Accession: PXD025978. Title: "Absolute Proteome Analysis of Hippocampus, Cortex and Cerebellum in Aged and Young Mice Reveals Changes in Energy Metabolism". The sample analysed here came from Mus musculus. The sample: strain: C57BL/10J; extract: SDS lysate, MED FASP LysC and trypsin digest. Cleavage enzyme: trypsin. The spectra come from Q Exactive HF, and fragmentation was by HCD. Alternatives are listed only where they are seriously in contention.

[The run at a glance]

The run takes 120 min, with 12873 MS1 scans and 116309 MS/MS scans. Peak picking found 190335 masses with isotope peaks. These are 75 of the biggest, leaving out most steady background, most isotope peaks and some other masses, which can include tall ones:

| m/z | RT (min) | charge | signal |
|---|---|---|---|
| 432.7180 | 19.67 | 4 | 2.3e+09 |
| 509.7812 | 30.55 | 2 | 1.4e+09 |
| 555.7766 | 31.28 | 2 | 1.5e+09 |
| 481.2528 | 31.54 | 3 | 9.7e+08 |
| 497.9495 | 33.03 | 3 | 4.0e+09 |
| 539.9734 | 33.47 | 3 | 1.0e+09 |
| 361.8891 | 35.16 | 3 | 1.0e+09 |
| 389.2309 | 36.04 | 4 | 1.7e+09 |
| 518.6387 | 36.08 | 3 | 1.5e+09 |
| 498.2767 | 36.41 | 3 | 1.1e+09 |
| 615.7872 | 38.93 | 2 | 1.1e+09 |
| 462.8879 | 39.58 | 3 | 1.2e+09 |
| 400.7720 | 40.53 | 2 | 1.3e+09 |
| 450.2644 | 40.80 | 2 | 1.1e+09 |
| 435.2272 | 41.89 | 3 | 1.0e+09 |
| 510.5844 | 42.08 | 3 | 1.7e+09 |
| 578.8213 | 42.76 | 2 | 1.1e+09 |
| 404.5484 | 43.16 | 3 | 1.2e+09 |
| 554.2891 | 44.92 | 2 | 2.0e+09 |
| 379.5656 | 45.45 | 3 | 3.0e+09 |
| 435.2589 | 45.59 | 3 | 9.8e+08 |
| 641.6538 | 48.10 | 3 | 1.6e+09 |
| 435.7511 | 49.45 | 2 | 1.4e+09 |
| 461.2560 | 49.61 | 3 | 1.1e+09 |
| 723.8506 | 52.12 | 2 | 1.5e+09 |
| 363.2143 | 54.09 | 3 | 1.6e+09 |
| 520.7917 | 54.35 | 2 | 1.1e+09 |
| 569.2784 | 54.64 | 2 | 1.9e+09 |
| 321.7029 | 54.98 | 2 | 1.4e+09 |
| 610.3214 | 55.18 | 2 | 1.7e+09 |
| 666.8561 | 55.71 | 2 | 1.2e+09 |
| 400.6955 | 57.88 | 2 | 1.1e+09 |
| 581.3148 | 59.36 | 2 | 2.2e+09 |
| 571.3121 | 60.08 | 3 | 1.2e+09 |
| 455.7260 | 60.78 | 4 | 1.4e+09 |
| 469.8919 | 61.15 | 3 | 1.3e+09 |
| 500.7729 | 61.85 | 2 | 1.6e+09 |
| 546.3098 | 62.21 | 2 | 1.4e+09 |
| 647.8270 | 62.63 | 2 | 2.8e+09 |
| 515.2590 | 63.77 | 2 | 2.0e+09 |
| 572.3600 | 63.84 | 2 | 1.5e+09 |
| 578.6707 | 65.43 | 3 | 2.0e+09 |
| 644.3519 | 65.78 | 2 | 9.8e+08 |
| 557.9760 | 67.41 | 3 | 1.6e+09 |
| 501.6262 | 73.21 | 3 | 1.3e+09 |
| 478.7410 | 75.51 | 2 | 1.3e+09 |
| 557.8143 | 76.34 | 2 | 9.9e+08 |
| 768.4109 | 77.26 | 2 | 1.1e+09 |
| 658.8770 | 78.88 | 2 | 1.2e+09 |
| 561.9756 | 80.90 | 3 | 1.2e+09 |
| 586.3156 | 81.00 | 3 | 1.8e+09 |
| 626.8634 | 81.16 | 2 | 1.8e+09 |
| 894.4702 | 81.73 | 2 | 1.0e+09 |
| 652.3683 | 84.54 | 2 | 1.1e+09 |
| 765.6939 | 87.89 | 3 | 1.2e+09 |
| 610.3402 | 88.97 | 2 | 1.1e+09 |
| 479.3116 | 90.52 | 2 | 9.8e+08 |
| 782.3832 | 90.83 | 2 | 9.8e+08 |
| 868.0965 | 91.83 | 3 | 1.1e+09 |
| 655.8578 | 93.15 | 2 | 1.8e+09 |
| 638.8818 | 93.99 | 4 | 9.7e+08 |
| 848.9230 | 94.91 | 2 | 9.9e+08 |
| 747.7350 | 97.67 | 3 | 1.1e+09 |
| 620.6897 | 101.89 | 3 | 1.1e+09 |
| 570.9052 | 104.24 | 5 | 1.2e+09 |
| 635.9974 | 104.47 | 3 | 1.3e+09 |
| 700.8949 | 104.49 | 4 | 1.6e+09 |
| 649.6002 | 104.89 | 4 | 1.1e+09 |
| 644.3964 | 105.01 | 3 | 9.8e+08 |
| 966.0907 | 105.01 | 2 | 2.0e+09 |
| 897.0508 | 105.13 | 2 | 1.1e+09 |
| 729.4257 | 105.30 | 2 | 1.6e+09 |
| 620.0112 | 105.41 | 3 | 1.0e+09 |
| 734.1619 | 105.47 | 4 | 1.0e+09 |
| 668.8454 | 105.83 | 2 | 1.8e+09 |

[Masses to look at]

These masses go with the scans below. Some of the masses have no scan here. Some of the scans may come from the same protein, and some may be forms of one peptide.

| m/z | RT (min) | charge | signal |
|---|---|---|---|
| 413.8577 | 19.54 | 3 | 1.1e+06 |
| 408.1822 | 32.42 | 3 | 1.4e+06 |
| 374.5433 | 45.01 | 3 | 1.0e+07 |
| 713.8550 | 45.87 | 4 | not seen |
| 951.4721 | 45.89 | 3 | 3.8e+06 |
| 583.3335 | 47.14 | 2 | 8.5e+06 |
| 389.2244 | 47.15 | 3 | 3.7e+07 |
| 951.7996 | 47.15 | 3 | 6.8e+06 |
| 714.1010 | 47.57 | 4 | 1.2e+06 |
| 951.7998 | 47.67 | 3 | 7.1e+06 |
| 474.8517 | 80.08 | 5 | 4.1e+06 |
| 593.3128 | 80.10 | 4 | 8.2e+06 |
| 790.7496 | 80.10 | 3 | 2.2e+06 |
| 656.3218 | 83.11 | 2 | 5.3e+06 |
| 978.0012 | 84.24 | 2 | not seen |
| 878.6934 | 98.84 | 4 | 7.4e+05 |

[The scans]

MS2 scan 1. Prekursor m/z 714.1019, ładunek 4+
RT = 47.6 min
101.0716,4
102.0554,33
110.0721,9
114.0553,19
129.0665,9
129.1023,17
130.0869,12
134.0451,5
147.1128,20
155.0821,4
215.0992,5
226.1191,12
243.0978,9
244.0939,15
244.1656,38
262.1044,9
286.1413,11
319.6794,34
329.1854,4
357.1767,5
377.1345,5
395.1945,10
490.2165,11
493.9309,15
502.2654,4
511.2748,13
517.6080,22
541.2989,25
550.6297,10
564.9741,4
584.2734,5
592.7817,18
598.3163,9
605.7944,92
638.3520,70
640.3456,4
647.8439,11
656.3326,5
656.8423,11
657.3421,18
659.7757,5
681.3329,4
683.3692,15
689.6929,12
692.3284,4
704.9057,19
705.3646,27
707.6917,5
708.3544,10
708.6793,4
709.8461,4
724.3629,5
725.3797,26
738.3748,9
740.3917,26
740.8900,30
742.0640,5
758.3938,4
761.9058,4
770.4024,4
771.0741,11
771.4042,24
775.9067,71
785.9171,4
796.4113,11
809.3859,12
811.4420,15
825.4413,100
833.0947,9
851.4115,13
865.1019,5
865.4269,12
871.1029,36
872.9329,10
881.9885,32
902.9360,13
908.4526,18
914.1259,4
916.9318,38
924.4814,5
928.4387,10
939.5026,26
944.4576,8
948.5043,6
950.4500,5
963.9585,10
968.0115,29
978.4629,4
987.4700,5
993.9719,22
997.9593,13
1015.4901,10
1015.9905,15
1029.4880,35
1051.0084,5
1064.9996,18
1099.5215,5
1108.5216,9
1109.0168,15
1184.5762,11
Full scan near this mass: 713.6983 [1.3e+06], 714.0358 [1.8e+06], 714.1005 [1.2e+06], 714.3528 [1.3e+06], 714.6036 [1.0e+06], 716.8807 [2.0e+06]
Top hit: [Carbamyl]-AENGESSGPPRPSRGPAAAPGAASPPAEPK (unlikely)
Protein: Ubiquilin-2 (Ubqln2, Q9QZM0), if the peptide is right
Ions assigned:
y1 147.1128
y2 244.1656
y5 541.2989
y6 638.3520
y6++ 319.6794
y7 725.3797
y8 796.4113
y10 924.4814
y11++ 511.2748
b2 244.0939
b19++ 916.9318
b21++ 993.9719
b22++ 1029.4880
b23++ 1064.9996
b24++ 1108.5216
y1-H2O 129.1023
y1-NH3 130.0869
y7-NH3 708.3544
y11-H2O++ 502.2654
y15-H2O++ 657.3421
b24-H2O++ 1099.5215
parent-NH3++++ 709.8461
internal-GPA 226.1191
internal-PPAE 395.1945
imm E 102.0554
b24++ isotope 1109.0168

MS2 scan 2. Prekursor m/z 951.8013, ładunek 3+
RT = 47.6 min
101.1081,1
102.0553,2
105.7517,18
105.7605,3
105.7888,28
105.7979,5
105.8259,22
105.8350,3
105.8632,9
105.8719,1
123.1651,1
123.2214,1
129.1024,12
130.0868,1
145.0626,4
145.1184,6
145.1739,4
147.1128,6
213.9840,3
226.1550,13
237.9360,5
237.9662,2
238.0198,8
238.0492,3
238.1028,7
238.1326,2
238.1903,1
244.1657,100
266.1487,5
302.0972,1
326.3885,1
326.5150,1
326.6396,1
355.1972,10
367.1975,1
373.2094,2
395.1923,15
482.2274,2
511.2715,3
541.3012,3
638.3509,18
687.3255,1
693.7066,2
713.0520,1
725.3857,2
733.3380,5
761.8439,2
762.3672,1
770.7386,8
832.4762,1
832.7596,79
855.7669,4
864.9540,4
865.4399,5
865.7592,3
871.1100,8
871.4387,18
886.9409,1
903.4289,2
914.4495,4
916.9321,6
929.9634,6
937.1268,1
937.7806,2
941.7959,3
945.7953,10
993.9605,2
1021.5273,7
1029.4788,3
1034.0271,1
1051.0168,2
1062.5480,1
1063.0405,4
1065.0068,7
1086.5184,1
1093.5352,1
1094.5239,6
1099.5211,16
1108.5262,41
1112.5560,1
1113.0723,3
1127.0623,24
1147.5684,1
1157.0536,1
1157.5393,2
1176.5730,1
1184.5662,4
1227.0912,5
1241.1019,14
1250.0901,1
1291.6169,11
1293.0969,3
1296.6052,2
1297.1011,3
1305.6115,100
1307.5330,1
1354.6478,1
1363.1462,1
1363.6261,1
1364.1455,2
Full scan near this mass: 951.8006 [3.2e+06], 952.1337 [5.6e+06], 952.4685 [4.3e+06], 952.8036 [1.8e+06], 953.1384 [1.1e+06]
Top hit: no confident match

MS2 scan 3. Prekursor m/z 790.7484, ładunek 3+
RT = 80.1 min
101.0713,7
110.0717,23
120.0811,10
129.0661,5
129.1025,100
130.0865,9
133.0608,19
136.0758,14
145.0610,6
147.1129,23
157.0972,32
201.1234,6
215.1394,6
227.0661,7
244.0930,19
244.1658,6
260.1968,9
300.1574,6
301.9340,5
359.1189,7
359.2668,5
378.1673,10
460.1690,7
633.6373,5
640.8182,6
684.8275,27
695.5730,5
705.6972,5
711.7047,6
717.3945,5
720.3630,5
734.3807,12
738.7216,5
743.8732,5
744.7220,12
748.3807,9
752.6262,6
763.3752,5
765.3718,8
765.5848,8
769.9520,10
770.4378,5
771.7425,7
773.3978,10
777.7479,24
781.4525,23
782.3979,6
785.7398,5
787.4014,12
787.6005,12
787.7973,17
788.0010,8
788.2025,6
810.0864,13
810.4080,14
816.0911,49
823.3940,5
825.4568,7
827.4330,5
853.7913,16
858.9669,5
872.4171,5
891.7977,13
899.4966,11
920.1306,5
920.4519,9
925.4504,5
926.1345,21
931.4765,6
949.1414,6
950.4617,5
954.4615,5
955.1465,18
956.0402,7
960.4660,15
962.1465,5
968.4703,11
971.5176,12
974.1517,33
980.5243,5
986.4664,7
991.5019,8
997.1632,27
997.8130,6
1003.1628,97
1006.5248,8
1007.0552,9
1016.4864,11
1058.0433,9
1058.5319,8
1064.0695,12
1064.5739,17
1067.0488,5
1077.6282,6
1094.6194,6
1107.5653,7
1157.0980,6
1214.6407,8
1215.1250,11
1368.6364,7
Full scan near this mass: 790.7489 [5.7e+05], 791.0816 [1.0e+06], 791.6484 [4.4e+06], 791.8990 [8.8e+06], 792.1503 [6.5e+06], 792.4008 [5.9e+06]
Top hit: DQDTLMQHGIHDGLTVHLVIK (probable)
Protein: Ubiquilin-2 (Ubqln2, Q9QZM0)
Ions assigned:
y1 147.1129
y2 260.1968
y3 359.2668
y14++ 769.9520
y16++ 899.4966
y17++ 956.0402
y19++ 1064.0695
b2 244.0930
b3 359.1189
b4 460.1690
y1-H2O 129.1025
y1-NH3 130.0865
y10-NH3 1077.6282
y15-NH3++ 825.4568
b2-NH3 227.0661
b16-H2O++ 872.4171
imm Q 101.0713
imm H 110.0717
y19++ isotope 1064.5739

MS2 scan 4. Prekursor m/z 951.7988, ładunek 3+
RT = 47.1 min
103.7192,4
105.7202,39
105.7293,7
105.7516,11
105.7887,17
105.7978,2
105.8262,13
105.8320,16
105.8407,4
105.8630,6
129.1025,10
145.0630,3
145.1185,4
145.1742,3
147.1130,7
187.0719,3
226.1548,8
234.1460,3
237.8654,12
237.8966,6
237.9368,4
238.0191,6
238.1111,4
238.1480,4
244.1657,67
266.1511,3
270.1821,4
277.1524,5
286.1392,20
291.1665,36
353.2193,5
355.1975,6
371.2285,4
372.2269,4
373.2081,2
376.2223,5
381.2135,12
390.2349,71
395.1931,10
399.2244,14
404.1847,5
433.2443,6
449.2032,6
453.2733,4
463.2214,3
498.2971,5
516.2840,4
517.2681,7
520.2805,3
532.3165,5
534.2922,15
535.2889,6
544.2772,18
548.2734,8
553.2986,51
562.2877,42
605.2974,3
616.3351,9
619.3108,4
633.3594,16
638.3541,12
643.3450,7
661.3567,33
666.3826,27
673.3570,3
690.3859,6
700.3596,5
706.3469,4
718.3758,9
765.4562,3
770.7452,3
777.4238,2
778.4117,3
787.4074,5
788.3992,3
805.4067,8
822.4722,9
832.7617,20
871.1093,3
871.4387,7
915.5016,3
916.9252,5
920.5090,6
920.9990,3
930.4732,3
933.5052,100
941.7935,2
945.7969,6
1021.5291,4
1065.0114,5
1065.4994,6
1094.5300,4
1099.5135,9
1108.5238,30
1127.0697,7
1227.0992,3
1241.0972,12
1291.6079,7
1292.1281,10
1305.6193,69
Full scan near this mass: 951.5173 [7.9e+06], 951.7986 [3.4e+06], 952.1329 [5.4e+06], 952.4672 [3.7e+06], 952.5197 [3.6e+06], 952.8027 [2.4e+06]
Top hit: no reliable match

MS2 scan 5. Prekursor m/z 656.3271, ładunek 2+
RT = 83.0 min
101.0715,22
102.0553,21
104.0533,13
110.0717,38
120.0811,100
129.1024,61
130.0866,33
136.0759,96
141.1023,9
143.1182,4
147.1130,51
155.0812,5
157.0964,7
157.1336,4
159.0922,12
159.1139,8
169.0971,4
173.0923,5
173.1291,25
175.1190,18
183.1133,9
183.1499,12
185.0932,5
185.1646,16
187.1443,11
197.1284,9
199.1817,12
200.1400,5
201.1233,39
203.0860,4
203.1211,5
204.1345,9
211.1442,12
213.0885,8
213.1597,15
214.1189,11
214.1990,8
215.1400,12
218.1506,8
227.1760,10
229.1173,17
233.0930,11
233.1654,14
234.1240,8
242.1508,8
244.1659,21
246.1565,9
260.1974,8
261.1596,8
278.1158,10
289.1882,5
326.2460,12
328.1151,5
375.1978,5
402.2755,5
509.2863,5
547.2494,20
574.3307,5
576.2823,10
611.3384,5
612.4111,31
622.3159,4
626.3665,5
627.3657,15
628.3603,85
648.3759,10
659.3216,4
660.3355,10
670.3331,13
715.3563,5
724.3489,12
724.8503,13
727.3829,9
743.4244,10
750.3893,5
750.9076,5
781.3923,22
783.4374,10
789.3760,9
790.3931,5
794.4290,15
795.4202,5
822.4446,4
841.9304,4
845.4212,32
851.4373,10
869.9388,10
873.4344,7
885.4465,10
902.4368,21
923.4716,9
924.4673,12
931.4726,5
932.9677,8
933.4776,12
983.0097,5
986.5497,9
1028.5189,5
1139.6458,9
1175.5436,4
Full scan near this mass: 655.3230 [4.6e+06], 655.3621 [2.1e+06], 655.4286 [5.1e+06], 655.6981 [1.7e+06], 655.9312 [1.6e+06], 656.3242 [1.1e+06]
Top hit: no peptide assigned

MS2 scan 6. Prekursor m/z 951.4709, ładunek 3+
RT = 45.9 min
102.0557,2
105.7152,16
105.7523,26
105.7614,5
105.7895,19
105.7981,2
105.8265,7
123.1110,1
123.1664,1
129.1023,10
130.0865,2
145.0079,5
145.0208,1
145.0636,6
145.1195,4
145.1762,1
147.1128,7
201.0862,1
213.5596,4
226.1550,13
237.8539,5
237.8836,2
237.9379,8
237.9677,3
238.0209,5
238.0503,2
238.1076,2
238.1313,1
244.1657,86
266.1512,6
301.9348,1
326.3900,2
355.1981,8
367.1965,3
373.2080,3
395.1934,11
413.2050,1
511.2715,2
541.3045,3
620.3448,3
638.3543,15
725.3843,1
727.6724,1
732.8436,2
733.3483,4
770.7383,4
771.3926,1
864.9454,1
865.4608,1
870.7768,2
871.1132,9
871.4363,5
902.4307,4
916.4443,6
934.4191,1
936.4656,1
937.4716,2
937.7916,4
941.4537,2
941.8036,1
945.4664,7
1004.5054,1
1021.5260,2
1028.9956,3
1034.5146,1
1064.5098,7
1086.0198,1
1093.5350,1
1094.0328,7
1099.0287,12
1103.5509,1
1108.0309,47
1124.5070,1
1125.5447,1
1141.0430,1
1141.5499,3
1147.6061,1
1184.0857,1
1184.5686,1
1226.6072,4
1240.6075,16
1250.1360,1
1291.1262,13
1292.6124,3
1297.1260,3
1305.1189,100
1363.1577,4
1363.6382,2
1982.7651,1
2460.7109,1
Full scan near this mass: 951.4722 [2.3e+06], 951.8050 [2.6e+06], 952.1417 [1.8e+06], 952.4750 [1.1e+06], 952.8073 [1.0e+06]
Top hit: [Acetyl]-AENGESSGPPRPSRGPAAAPGAASPPAEPK (probable)
Protein: Ubiquilin-2 (Ubqln2, Q9QZM0)
Ions assigned:
y1 147.1128
y2 244.1657
y3 373.2080
y5 541.3045
y6 638.3543
y7 725.3843
y11 1021.5260
y11++ 511.2715
y19++ 864.9454
y28+++ 870.7768
b11 1124.5070
b14++ 732.8436
b19++ 916.4443
b22++ 1028.9956
b23++ 1064.5098
b24++ 1108.0309
b27++ 1240.6075
b28++ 1305.1189
y1-H2O 129.1023
y1-NH3 130.0865
y2-H2O 226.1550
y3-H2O 355.1981
y6-H2O 620.3448
y11-NH3 1004.5054
y24-NH3++ 1103.5509
y28-NH3++ 1297.1260
b24-H2O++ 1099.0287
parent-H2O+++ 945.4664
internal-AE 201.0862
internal-PPA 266.1512
internal-PPAE 395.1934
imm E 102.0557

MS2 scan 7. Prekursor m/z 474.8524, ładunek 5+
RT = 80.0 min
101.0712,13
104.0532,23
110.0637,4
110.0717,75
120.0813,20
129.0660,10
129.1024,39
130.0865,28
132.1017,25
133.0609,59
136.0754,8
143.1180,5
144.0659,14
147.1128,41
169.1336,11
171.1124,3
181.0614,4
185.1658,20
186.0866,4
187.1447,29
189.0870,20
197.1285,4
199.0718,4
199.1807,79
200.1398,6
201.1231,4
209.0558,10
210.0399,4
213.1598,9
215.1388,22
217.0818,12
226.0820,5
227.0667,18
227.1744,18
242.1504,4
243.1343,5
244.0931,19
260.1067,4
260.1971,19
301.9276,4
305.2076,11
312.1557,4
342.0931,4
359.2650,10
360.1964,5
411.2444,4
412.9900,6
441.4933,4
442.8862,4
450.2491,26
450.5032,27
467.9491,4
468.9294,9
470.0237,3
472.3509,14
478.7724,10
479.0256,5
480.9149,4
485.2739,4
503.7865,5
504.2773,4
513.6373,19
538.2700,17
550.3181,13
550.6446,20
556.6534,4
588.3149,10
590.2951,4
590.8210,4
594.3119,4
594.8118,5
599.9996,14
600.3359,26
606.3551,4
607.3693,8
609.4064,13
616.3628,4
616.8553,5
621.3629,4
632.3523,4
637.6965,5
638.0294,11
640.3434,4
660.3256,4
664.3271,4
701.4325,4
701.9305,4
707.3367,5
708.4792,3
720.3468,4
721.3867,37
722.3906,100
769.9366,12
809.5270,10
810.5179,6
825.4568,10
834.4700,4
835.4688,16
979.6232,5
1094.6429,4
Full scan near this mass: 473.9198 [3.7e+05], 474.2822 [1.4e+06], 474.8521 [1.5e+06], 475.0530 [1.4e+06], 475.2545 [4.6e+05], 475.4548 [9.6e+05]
Same neutral mass as scan 3, at another charge and at about the same time. Recurring here: scan 3's b2, y1, y2, y3 and y14++.
Top hit: DQDTLMQHGIHDGLTVHLVIK (confident)
Protein: Ubiquilin-2 (Ubqln2, Q9QZM0)
Ions assigned:
y1 147.1128
y2 260.1971
y3 359.2650
y4 472.3509
y5 609.4064
y5++ 305.2076
y6 708.4792
y7 809.5270
y9 979.6232
y11++ 616.3628
y11+++ 411.2444
y13+++ 467.9491
y14++ 769.9366
y14+++ 513.6373
y16+++ 599.9996
y17+++ 637.6965
b2 244.0931
y1-H2O 129.1024
y1-NH3 130.0865
y15-NH3++ 825.4568
b2-H2O 226.0820
b2-NH3 227.0667
b3-NH3 342.0931
imm Q 101.0712
imm M 104.0532
imm H 110.0717
y16+++ isotope 600.3359

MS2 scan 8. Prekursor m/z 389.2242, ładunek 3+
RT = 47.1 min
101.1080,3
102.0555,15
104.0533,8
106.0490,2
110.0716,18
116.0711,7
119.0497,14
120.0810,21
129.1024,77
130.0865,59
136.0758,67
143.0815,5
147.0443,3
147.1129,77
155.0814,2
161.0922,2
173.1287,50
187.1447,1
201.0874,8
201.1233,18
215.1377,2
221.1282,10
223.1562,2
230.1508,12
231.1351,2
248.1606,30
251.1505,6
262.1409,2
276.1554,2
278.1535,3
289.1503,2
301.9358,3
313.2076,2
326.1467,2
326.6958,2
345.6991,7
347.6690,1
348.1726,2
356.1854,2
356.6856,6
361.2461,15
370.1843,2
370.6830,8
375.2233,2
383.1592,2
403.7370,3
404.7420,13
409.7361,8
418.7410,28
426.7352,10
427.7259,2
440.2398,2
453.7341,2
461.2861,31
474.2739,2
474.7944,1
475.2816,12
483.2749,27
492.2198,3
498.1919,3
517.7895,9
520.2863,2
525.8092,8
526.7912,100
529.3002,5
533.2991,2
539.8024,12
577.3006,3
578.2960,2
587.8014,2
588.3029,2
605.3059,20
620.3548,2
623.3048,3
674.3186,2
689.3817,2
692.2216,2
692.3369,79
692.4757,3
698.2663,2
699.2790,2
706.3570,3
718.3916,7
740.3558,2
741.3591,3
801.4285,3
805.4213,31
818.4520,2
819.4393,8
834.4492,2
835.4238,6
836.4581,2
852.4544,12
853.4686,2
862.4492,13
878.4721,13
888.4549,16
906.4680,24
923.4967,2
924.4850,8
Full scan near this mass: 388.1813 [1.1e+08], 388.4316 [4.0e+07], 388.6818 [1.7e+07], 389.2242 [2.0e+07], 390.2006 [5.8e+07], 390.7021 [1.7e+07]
Top hit: ISLYRGDITK (confident)
Protein: ADP-ribose glycohydrolase MACROD1 (Macrod1, Q922B1)
Ions assigned:
y1 147.1129
y2 248.1606
y3 361.2461
y5 533.2991
y7 852.4544
y7++ 426.7352
y8++ 483.2749
y9++ 526.7912
b2 201.1233
b6++ 345.6991
b7 805.4213
y1-H2O 129.1024
y1-NH3 130.0865
y2-H2O 230.1508
y2-NH3 231.1351
y2-NH3++ 116.0711
y7-H2O 834.4492
y7-NH3 835.4238
y8-H2O++ 474.2739
y9-H2O++ 517.7895
a2 173.1287
internal-IT-CO 187.1447
internal-IT 215.1377
internal-YRGD 492.2198
internal-SLYR 520.2863
imm K 101.1080
imm Y 136.0758

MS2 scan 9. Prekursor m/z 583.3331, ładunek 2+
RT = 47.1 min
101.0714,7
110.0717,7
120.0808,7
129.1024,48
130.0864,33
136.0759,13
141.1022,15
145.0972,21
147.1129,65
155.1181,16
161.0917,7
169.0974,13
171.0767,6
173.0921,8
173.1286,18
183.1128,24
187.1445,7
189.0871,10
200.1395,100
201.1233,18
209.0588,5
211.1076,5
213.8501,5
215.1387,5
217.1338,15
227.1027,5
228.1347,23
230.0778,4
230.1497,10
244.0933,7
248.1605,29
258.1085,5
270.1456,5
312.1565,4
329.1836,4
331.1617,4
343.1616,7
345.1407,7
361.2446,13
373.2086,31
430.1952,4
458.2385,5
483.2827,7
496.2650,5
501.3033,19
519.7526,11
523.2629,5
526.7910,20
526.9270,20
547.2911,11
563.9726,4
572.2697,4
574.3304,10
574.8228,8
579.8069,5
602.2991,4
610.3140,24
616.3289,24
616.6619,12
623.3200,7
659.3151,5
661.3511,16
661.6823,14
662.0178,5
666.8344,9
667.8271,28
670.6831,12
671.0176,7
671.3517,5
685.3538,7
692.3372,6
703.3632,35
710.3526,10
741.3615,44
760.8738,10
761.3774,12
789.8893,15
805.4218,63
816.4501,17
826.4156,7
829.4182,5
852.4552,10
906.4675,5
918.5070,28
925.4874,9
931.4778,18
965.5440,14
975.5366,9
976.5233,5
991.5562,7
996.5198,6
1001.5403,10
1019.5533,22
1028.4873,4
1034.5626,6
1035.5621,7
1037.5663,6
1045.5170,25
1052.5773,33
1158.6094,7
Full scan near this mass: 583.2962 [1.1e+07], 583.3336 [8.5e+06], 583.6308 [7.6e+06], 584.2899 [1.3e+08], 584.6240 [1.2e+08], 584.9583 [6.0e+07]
The same neutral mass as scan 8, at another charge and at about the same time. The peaks in common include that scan's b2, b7, y1, y2, y3, y7 and y9++.
Top hit: ISLYRGDITK (confident)
Protein: ADP-ribose glycohydrolase MACROD1 (Macrod1, Q922B1)
Ions assigned:
y1 147.1129
y2 248.1605
y3 361.2446
y7 852.4552
y8 965.5440
y9 1052.5773
y9++ 526.7910
b2 201.1233
b7 805.4218
b8 918.5070
b9 1019.5533
y1-H2O 129.1024
y1-NH3 130.0864
y2-H2O 230.1497
y9-H2O 1034.5626
b2-H2O 183.1128
b9-H2O 1001.5403
a2 173.1286
a9 991.5562
parent-H2O++ 574.3304
parent-NH3++ 574.8228
imm Y 136.0759
y9-H2O isotope 1035.5621
Further peaks fit a co-eluting peptide: NLTSSSLNDISDKPEK, 3+, precursor 583.30. Ions: b2 228.1347, b3 329.1836, y3 373.2086, y4 501.3033, y5 616.3289, b7 703.3632, y7 816.4501, y8 931.4778, b10 1045.5170, y10 1158.6094

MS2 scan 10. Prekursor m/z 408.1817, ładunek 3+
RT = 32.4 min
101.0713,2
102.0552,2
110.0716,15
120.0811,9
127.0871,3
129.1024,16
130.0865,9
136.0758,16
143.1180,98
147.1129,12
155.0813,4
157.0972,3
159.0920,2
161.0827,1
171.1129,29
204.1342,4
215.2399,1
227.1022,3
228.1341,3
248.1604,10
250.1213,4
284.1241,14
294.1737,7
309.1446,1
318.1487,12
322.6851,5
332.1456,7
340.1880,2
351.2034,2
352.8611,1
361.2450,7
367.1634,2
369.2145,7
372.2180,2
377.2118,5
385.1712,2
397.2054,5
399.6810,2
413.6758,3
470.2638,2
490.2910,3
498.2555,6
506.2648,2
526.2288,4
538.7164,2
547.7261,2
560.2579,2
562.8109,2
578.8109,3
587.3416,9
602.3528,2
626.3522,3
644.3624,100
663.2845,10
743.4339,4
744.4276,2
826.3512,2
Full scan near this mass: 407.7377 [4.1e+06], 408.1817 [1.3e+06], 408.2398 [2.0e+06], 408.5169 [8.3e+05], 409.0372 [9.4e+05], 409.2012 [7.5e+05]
Top hit: [Gln->pyro-Glu]-QREEHYFCK (confident)
Protein: ADP-ribose glycohydrolase MACROD1 (Macrod1, Q922B1)
Ions assigned:
y1 147.1129
y2 250.1213
y4 560.2579
b4 526.2288
b5 663.2845
b5++ 332.1456
b6 826.3512
b6++ 413.6758
b8++ 538.7164
y1-H2O 129.1024
y1-NH3 130.0865
imm Q 101.0713
imm E 102.0552
imm H 110.0716
imm F 120.0811
imm Y 136.0758
Further peaks fit a co-eluting peptide: AVGPEITK, 2+, precursor 407.74. Ions: b2 171.1129, b3 228.1341, y2 248.1604, y3 361.2450, y4 490.2910, y5 587.3416, y6 644.3624, y7 743.4339

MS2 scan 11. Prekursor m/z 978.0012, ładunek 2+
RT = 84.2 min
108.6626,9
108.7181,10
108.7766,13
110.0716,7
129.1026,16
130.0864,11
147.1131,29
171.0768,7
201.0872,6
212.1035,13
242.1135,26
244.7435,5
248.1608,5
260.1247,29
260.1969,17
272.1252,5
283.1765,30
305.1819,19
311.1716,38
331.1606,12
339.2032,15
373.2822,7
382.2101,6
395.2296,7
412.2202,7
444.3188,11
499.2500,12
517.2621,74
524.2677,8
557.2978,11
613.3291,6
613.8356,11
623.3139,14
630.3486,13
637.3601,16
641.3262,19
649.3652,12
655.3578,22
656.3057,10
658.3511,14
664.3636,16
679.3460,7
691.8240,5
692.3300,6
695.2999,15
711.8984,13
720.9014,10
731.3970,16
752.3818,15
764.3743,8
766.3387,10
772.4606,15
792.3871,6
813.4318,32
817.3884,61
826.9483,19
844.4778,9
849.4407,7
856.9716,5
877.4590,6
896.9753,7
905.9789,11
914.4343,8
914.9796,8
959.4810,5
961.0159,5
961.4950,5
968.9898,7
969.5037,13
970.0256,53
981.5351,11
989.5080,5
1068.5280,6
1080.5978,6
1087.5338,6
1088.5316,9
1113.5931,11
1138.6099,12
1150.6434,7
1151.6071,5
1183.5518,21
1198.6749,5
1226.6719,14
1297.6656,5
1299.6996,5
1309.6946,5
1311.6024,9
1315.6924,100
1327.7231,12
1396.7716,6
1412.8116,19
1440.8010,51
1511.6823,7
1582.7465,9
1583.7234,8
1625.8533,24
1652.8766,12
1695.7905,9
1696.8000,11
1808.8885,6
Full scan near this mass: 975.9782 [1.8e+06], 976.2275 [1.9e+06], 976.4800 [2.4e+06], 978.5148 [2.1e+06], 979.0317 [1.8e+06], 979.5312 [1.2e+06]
Top hit: [Acetyl]-METVRSAPPGDGAAEALLK (confident)
Protein: Fatty acid desaturase 6 (Fads6, Q80UG1)
Ions assigned:
y1 147.1131
y2 260.1969
y3 373.2822
y4 444.3188
y8 772.4606
y12 1138.6099
y17++ 826.9483
b7 817.3884
b8 914.4343
b11 1183.5518
b13 1311.6024
b13++ 656.3057
b14++ 691.8240
b15 1511.6823
b17 1695.7905
b18 1808.8885
y1-H2O 129.1026
y1-NH3 130.0864
parent-H2O++ 968.9898
internal-AAE 272.1252
b14++ isotope 692.3300
b17 isotope 1696.8000

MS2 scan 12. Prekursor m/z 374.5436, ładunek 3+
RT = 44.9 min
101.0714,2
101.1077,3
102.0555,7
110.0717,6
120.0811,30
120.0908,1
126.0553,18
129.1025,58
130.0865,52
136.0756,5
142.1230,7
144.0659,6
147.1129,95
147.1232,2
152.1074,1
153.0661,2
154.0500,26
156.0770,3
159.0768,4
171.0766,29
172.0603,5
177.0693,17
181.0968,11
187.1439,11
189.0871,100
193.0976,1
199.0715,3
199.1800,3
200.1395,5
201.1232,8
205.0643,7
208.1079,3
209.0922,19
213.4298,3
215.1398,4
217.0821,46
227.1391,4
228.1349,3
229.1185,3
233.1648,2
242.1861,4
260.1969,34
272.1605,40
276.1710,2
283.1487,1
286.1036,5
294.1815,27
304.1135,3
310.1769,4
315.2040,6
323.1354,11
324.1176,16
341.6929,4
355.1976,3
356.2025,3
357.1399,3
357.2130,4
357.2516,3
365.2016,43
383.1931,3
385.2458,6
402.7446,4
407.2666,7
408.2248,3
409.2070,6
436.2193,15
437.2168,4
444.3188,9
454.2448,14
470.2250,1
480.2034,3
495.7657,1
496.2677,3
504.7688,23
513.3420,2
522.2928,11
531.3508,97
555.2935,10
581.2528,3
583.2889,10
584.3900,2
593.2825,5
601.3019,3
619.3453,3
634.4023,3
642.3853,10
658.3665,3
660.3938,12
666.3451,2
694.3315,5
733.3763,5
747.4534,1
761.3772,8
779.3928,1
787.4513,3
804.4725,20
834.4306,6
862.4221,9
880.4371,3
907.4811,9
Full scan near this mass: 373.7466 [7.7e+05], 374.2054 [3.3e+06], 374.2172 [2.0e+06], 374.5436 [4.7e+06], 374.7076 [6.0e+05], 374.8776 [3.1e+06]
Top hit: ITCGYRLPAK (confident)
Protein: ADP-ribose glycohydrolase MACROD1 (Macrod1, Q922B1)
Ions assigned:
y1 147.1129
y3 315.2040
y5 584.3900
y6 747.4534
y7 804.4725
y7++ 402.7446
y8 907.4811
y8++ 454.2448
y9++ 504.7688
b2 215.1398
b6 694.3315
y1-H2O 129.1025
y1-NH3 130.0865
y2-H2O 200.1395
y2-NH3 201.1232
y7-NH3 787.4513
y9-H2O++ 495.7657
a2 187.1439
internal-CGYR 480.2034
imm K 101.1077
imm Y 136.0756

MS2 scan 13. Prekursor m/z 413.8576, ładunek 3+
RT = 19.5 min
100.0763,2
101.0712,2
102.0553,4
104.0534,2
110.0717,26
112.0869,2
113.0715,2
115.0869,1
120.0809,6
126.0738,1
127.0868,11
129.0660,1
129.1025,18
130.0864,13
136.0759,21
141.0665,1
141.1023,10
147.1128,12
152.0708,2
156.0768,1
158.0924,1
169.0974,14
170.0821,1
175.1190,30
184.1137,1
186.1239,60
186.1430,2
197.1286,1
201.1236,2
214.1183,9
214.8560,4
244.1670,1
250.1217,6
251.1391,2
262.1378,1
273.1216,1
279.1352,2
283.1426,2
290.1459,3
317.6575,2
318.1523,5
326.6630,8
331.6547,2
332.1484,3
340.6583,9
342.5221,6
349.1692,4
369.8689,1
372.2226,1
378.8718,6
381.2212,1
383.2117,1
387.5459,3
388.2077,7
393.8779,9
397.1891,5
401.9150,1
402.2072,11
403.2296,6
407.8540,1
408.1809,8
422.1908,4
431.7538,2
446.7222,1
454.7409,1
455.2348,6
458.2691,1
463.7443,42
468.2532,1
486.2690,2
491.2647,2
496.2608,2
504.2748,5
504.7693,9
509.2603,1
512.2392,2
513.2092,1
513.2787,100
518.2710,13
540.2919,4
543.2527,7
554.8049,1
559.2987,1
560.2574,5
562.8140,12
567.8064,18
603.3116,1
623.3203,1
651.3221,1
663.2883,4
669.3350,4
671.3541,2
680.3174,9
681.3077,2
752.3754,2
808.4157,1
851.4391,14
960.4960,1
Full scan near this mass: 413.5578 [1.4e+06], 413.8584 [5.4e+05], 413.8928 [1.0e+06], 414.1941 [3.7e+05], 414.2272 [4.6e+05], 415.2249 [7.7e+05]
Relative to scan 10, the neutral mass is about 17.03 Da heavier. The peaks in common include that scan's y1, y2 and y4. Moved by the same mass, divided by the ion's charge: scan 10's b4 to 543.2527, b5 to 680.3174, b5++ to 340.6583, b6++ to 422.1908.
Top hit: QREEHYFCK (confident)
Protein: ADP-ribose glycohydrolase MACROD1 (Macrod1, Q922B1)
Ions assigned:
y1 147.1128
y2 250.1217
y3 397.1891
y4 560.2574
b4 543.2527
b5 680.3174
b5++ 340.6583
b6++ 422.1908
y1-H2O 129.1025
y1-NH3 130.0864
b5-NH3 663.2883
b5-H2O++ 331.6547
b5-NH3++ 332.1484
a1 101.0712
parent-H2O+++ 407.8540
parent-NH3+++ 408.1809
imm E 102.0553
imm H 110.0717
imm R-NH3 112.0869
imm F 120.0809
imm Y 136.0759

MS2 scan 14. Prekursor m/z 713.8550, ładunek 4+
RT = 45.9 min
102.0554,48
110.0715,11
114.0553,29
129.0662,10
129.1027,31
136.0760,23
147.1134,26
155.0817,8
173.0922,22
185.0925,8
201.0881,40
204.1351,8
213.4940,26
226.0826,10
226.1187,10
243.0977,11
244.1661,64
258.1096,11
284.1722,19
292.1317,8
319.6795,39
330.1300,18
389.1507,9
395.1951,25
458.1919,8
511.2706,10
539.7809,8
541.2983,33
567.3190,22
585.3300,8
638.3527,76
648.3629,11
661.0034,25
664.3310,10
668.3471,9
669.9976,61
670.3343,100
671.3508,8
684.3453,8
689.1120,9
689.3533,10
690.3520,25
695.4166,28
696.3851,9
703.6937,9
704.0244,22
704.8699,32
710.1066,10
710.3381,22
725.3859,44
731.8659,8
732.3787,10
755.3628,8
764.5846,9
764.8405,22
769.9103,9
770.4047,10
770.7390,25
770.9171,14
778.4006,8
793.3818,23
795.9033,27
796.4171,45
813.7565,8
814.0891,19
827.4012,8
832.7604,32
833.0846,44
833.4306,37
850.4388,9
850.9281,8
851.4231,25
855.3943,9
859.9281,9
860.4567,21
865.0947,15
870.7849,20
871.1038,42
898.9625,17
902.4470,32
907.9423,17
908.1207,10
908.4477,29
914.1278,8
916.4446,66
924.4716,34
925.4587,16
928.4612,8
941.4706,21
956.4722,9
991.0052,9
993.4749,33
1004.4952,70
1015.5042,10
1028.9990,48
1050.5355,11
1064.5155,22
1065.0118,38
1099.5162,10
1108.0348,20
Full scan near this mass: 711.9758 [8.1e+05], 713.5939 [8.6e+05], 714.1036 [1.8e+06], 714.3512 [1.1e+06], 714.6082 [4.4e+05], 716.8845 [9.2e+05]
Same neutral mass as scan 6, at another charge and at about the same time. The peaks in common include scan 6's b24++, y1, y2, y5, y6, y7, y11++ and y28+++.
Top hit: [Acetyl]-AENGESSGPPRPSRGPAAAPGAASPPAEPK (confident)
Protein: Ubiquilin-2 (Ubqln2, Q9QZM0)
Ions assigned:
y1 147.1134
y2 244.1661
y5 541.2983
y6 638.3527
y6++ 319.6795
y7 725.3859
y8 796.4171
y10 924.4716
y11++ 511.2706
y25+++ 770.7390
y26+++ 813.7565
y27+++ 832.7604
y28+++ 870.7849
b1 114.0553
b2 243.0977
b19++ 916.4446
b21++ 993.4749
b22++ 1028.9990
b23++ 1064.5155
b24++ 1108.0348
b27+++ 827.4012
y1-H2O 129.1027
y8-H2O 778.4006
y9-NH3 850.4388
y11-NH3 1004.4952
b24-NH3++ 1099.5162
internal-GPA 226.1187
internal-PPAE 395.1951
imm E 102.0554
y26+++ isotope 814.0891
b23++ isotope 1065.0118

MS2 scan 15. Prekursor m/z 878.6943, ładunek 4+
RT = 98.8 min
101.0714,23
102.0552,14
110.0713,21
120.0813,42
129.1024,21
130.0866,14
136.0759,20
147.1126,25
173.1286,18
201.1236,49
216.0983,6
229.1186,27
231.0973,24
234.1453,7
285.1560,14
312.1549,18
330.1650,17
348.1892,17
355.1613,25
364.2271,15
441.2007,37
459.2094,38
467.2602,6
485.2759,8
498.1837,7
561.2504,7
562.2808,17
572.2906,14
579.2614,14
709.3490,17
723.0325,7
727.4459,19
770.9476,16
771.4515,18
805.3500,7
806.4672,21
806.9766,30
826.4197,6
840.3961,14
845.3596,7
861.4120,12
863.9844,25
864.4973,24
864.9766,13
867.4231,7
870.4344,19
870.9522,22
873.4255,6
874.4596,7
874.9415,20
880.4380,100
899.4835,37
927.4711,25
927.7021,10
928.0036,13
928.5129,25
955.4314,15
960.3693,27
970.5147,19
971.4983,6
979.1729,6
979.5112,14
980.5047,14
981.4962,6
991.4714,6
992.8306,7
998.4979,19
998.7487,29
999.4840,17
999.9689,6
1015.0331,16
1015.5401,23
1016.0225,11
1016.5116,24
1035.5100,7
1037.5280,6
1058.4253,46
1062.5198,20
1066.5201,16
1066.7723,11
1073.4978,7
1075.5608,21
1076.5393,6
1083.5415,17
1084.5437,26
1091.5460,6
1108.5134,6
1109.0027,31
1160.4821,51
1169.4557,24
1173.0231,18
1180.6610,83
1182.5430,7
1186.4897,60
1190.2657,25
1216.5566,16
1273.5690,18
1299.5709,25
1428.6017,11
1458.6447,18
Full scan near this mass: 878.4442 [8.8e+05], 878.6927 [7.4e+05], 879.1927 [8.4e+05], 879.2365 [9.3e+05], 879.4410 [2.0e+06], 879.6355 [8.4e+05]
Top hit: no peptide assigned

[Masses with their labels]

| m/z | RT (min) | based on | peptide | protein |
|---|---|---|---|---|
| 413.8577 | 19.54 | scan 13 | QREEHYFCK | Macrod1 |
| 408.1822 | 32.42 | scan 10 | [Gln->pyro-Glu]-QREEHYFCK | Macrod1 |
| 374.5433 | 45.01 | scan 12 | ITCGYRLPAK | Macrod1 |
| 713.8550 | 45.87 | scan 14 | [Acetyl]-AENGESSGPPRPSRGPAAAPGAASPPAEPK | Ubqln2 |
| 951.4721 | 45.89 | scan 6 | [Acetyl]-AENGESSGPPRPSRGPAAAPGAASPPAEPK | Ubqln2 |
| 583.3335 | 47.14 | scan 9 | ISLYRGDITK | Macrod1 |
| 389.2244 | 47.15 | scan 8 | ISLYRGDITK | Macrod1 |
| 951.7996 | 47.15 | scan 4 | no label | - |
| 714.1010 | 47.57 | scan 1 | [Carbamyl]-AENGESSGPPRPSRGPAAAPGAASPPAEPK (only a guess) | Ubqln2, if the peptide is right |
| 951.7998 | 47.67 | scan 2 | no label | - |
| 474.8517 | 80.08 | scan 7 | DQDTLMQHGIHDGLTVHLVIK | Ubqln2 |
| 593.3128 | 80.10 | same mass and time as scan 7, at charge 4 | DQDTLMQHGIHDGLTVHLVIK | Ubqln2 |
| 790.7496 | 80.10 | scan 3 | DQDTLMQHGIHDGLTVHLVIK | Ubqln2 |
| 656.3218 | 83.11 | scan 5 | no label | - |
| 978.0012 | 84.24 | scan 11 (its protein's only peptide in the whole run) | [Acetyl]-METVRSAPPGDGAAEALLK | Fads6 (rests on one peptide) |
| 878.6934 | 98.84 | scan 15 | no label | - |

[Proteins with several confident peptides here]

- Scans 3, 6, 7 and 14: 2 peptides of Ubiquilin-2 (Ubqln2, Q9QZM0). These scans cover residues 2-31 and 83-103 of its 638 residues. Scan 1 may belong here too.
- Scans 8, 9, 10, 12 and 13: 3 peptides of ADP-ribose glycohydrolase MACROD1 (Macrod1, Q922B1). These scans cover residues 107-115, 152-161 and 210-219 of its 323 residues.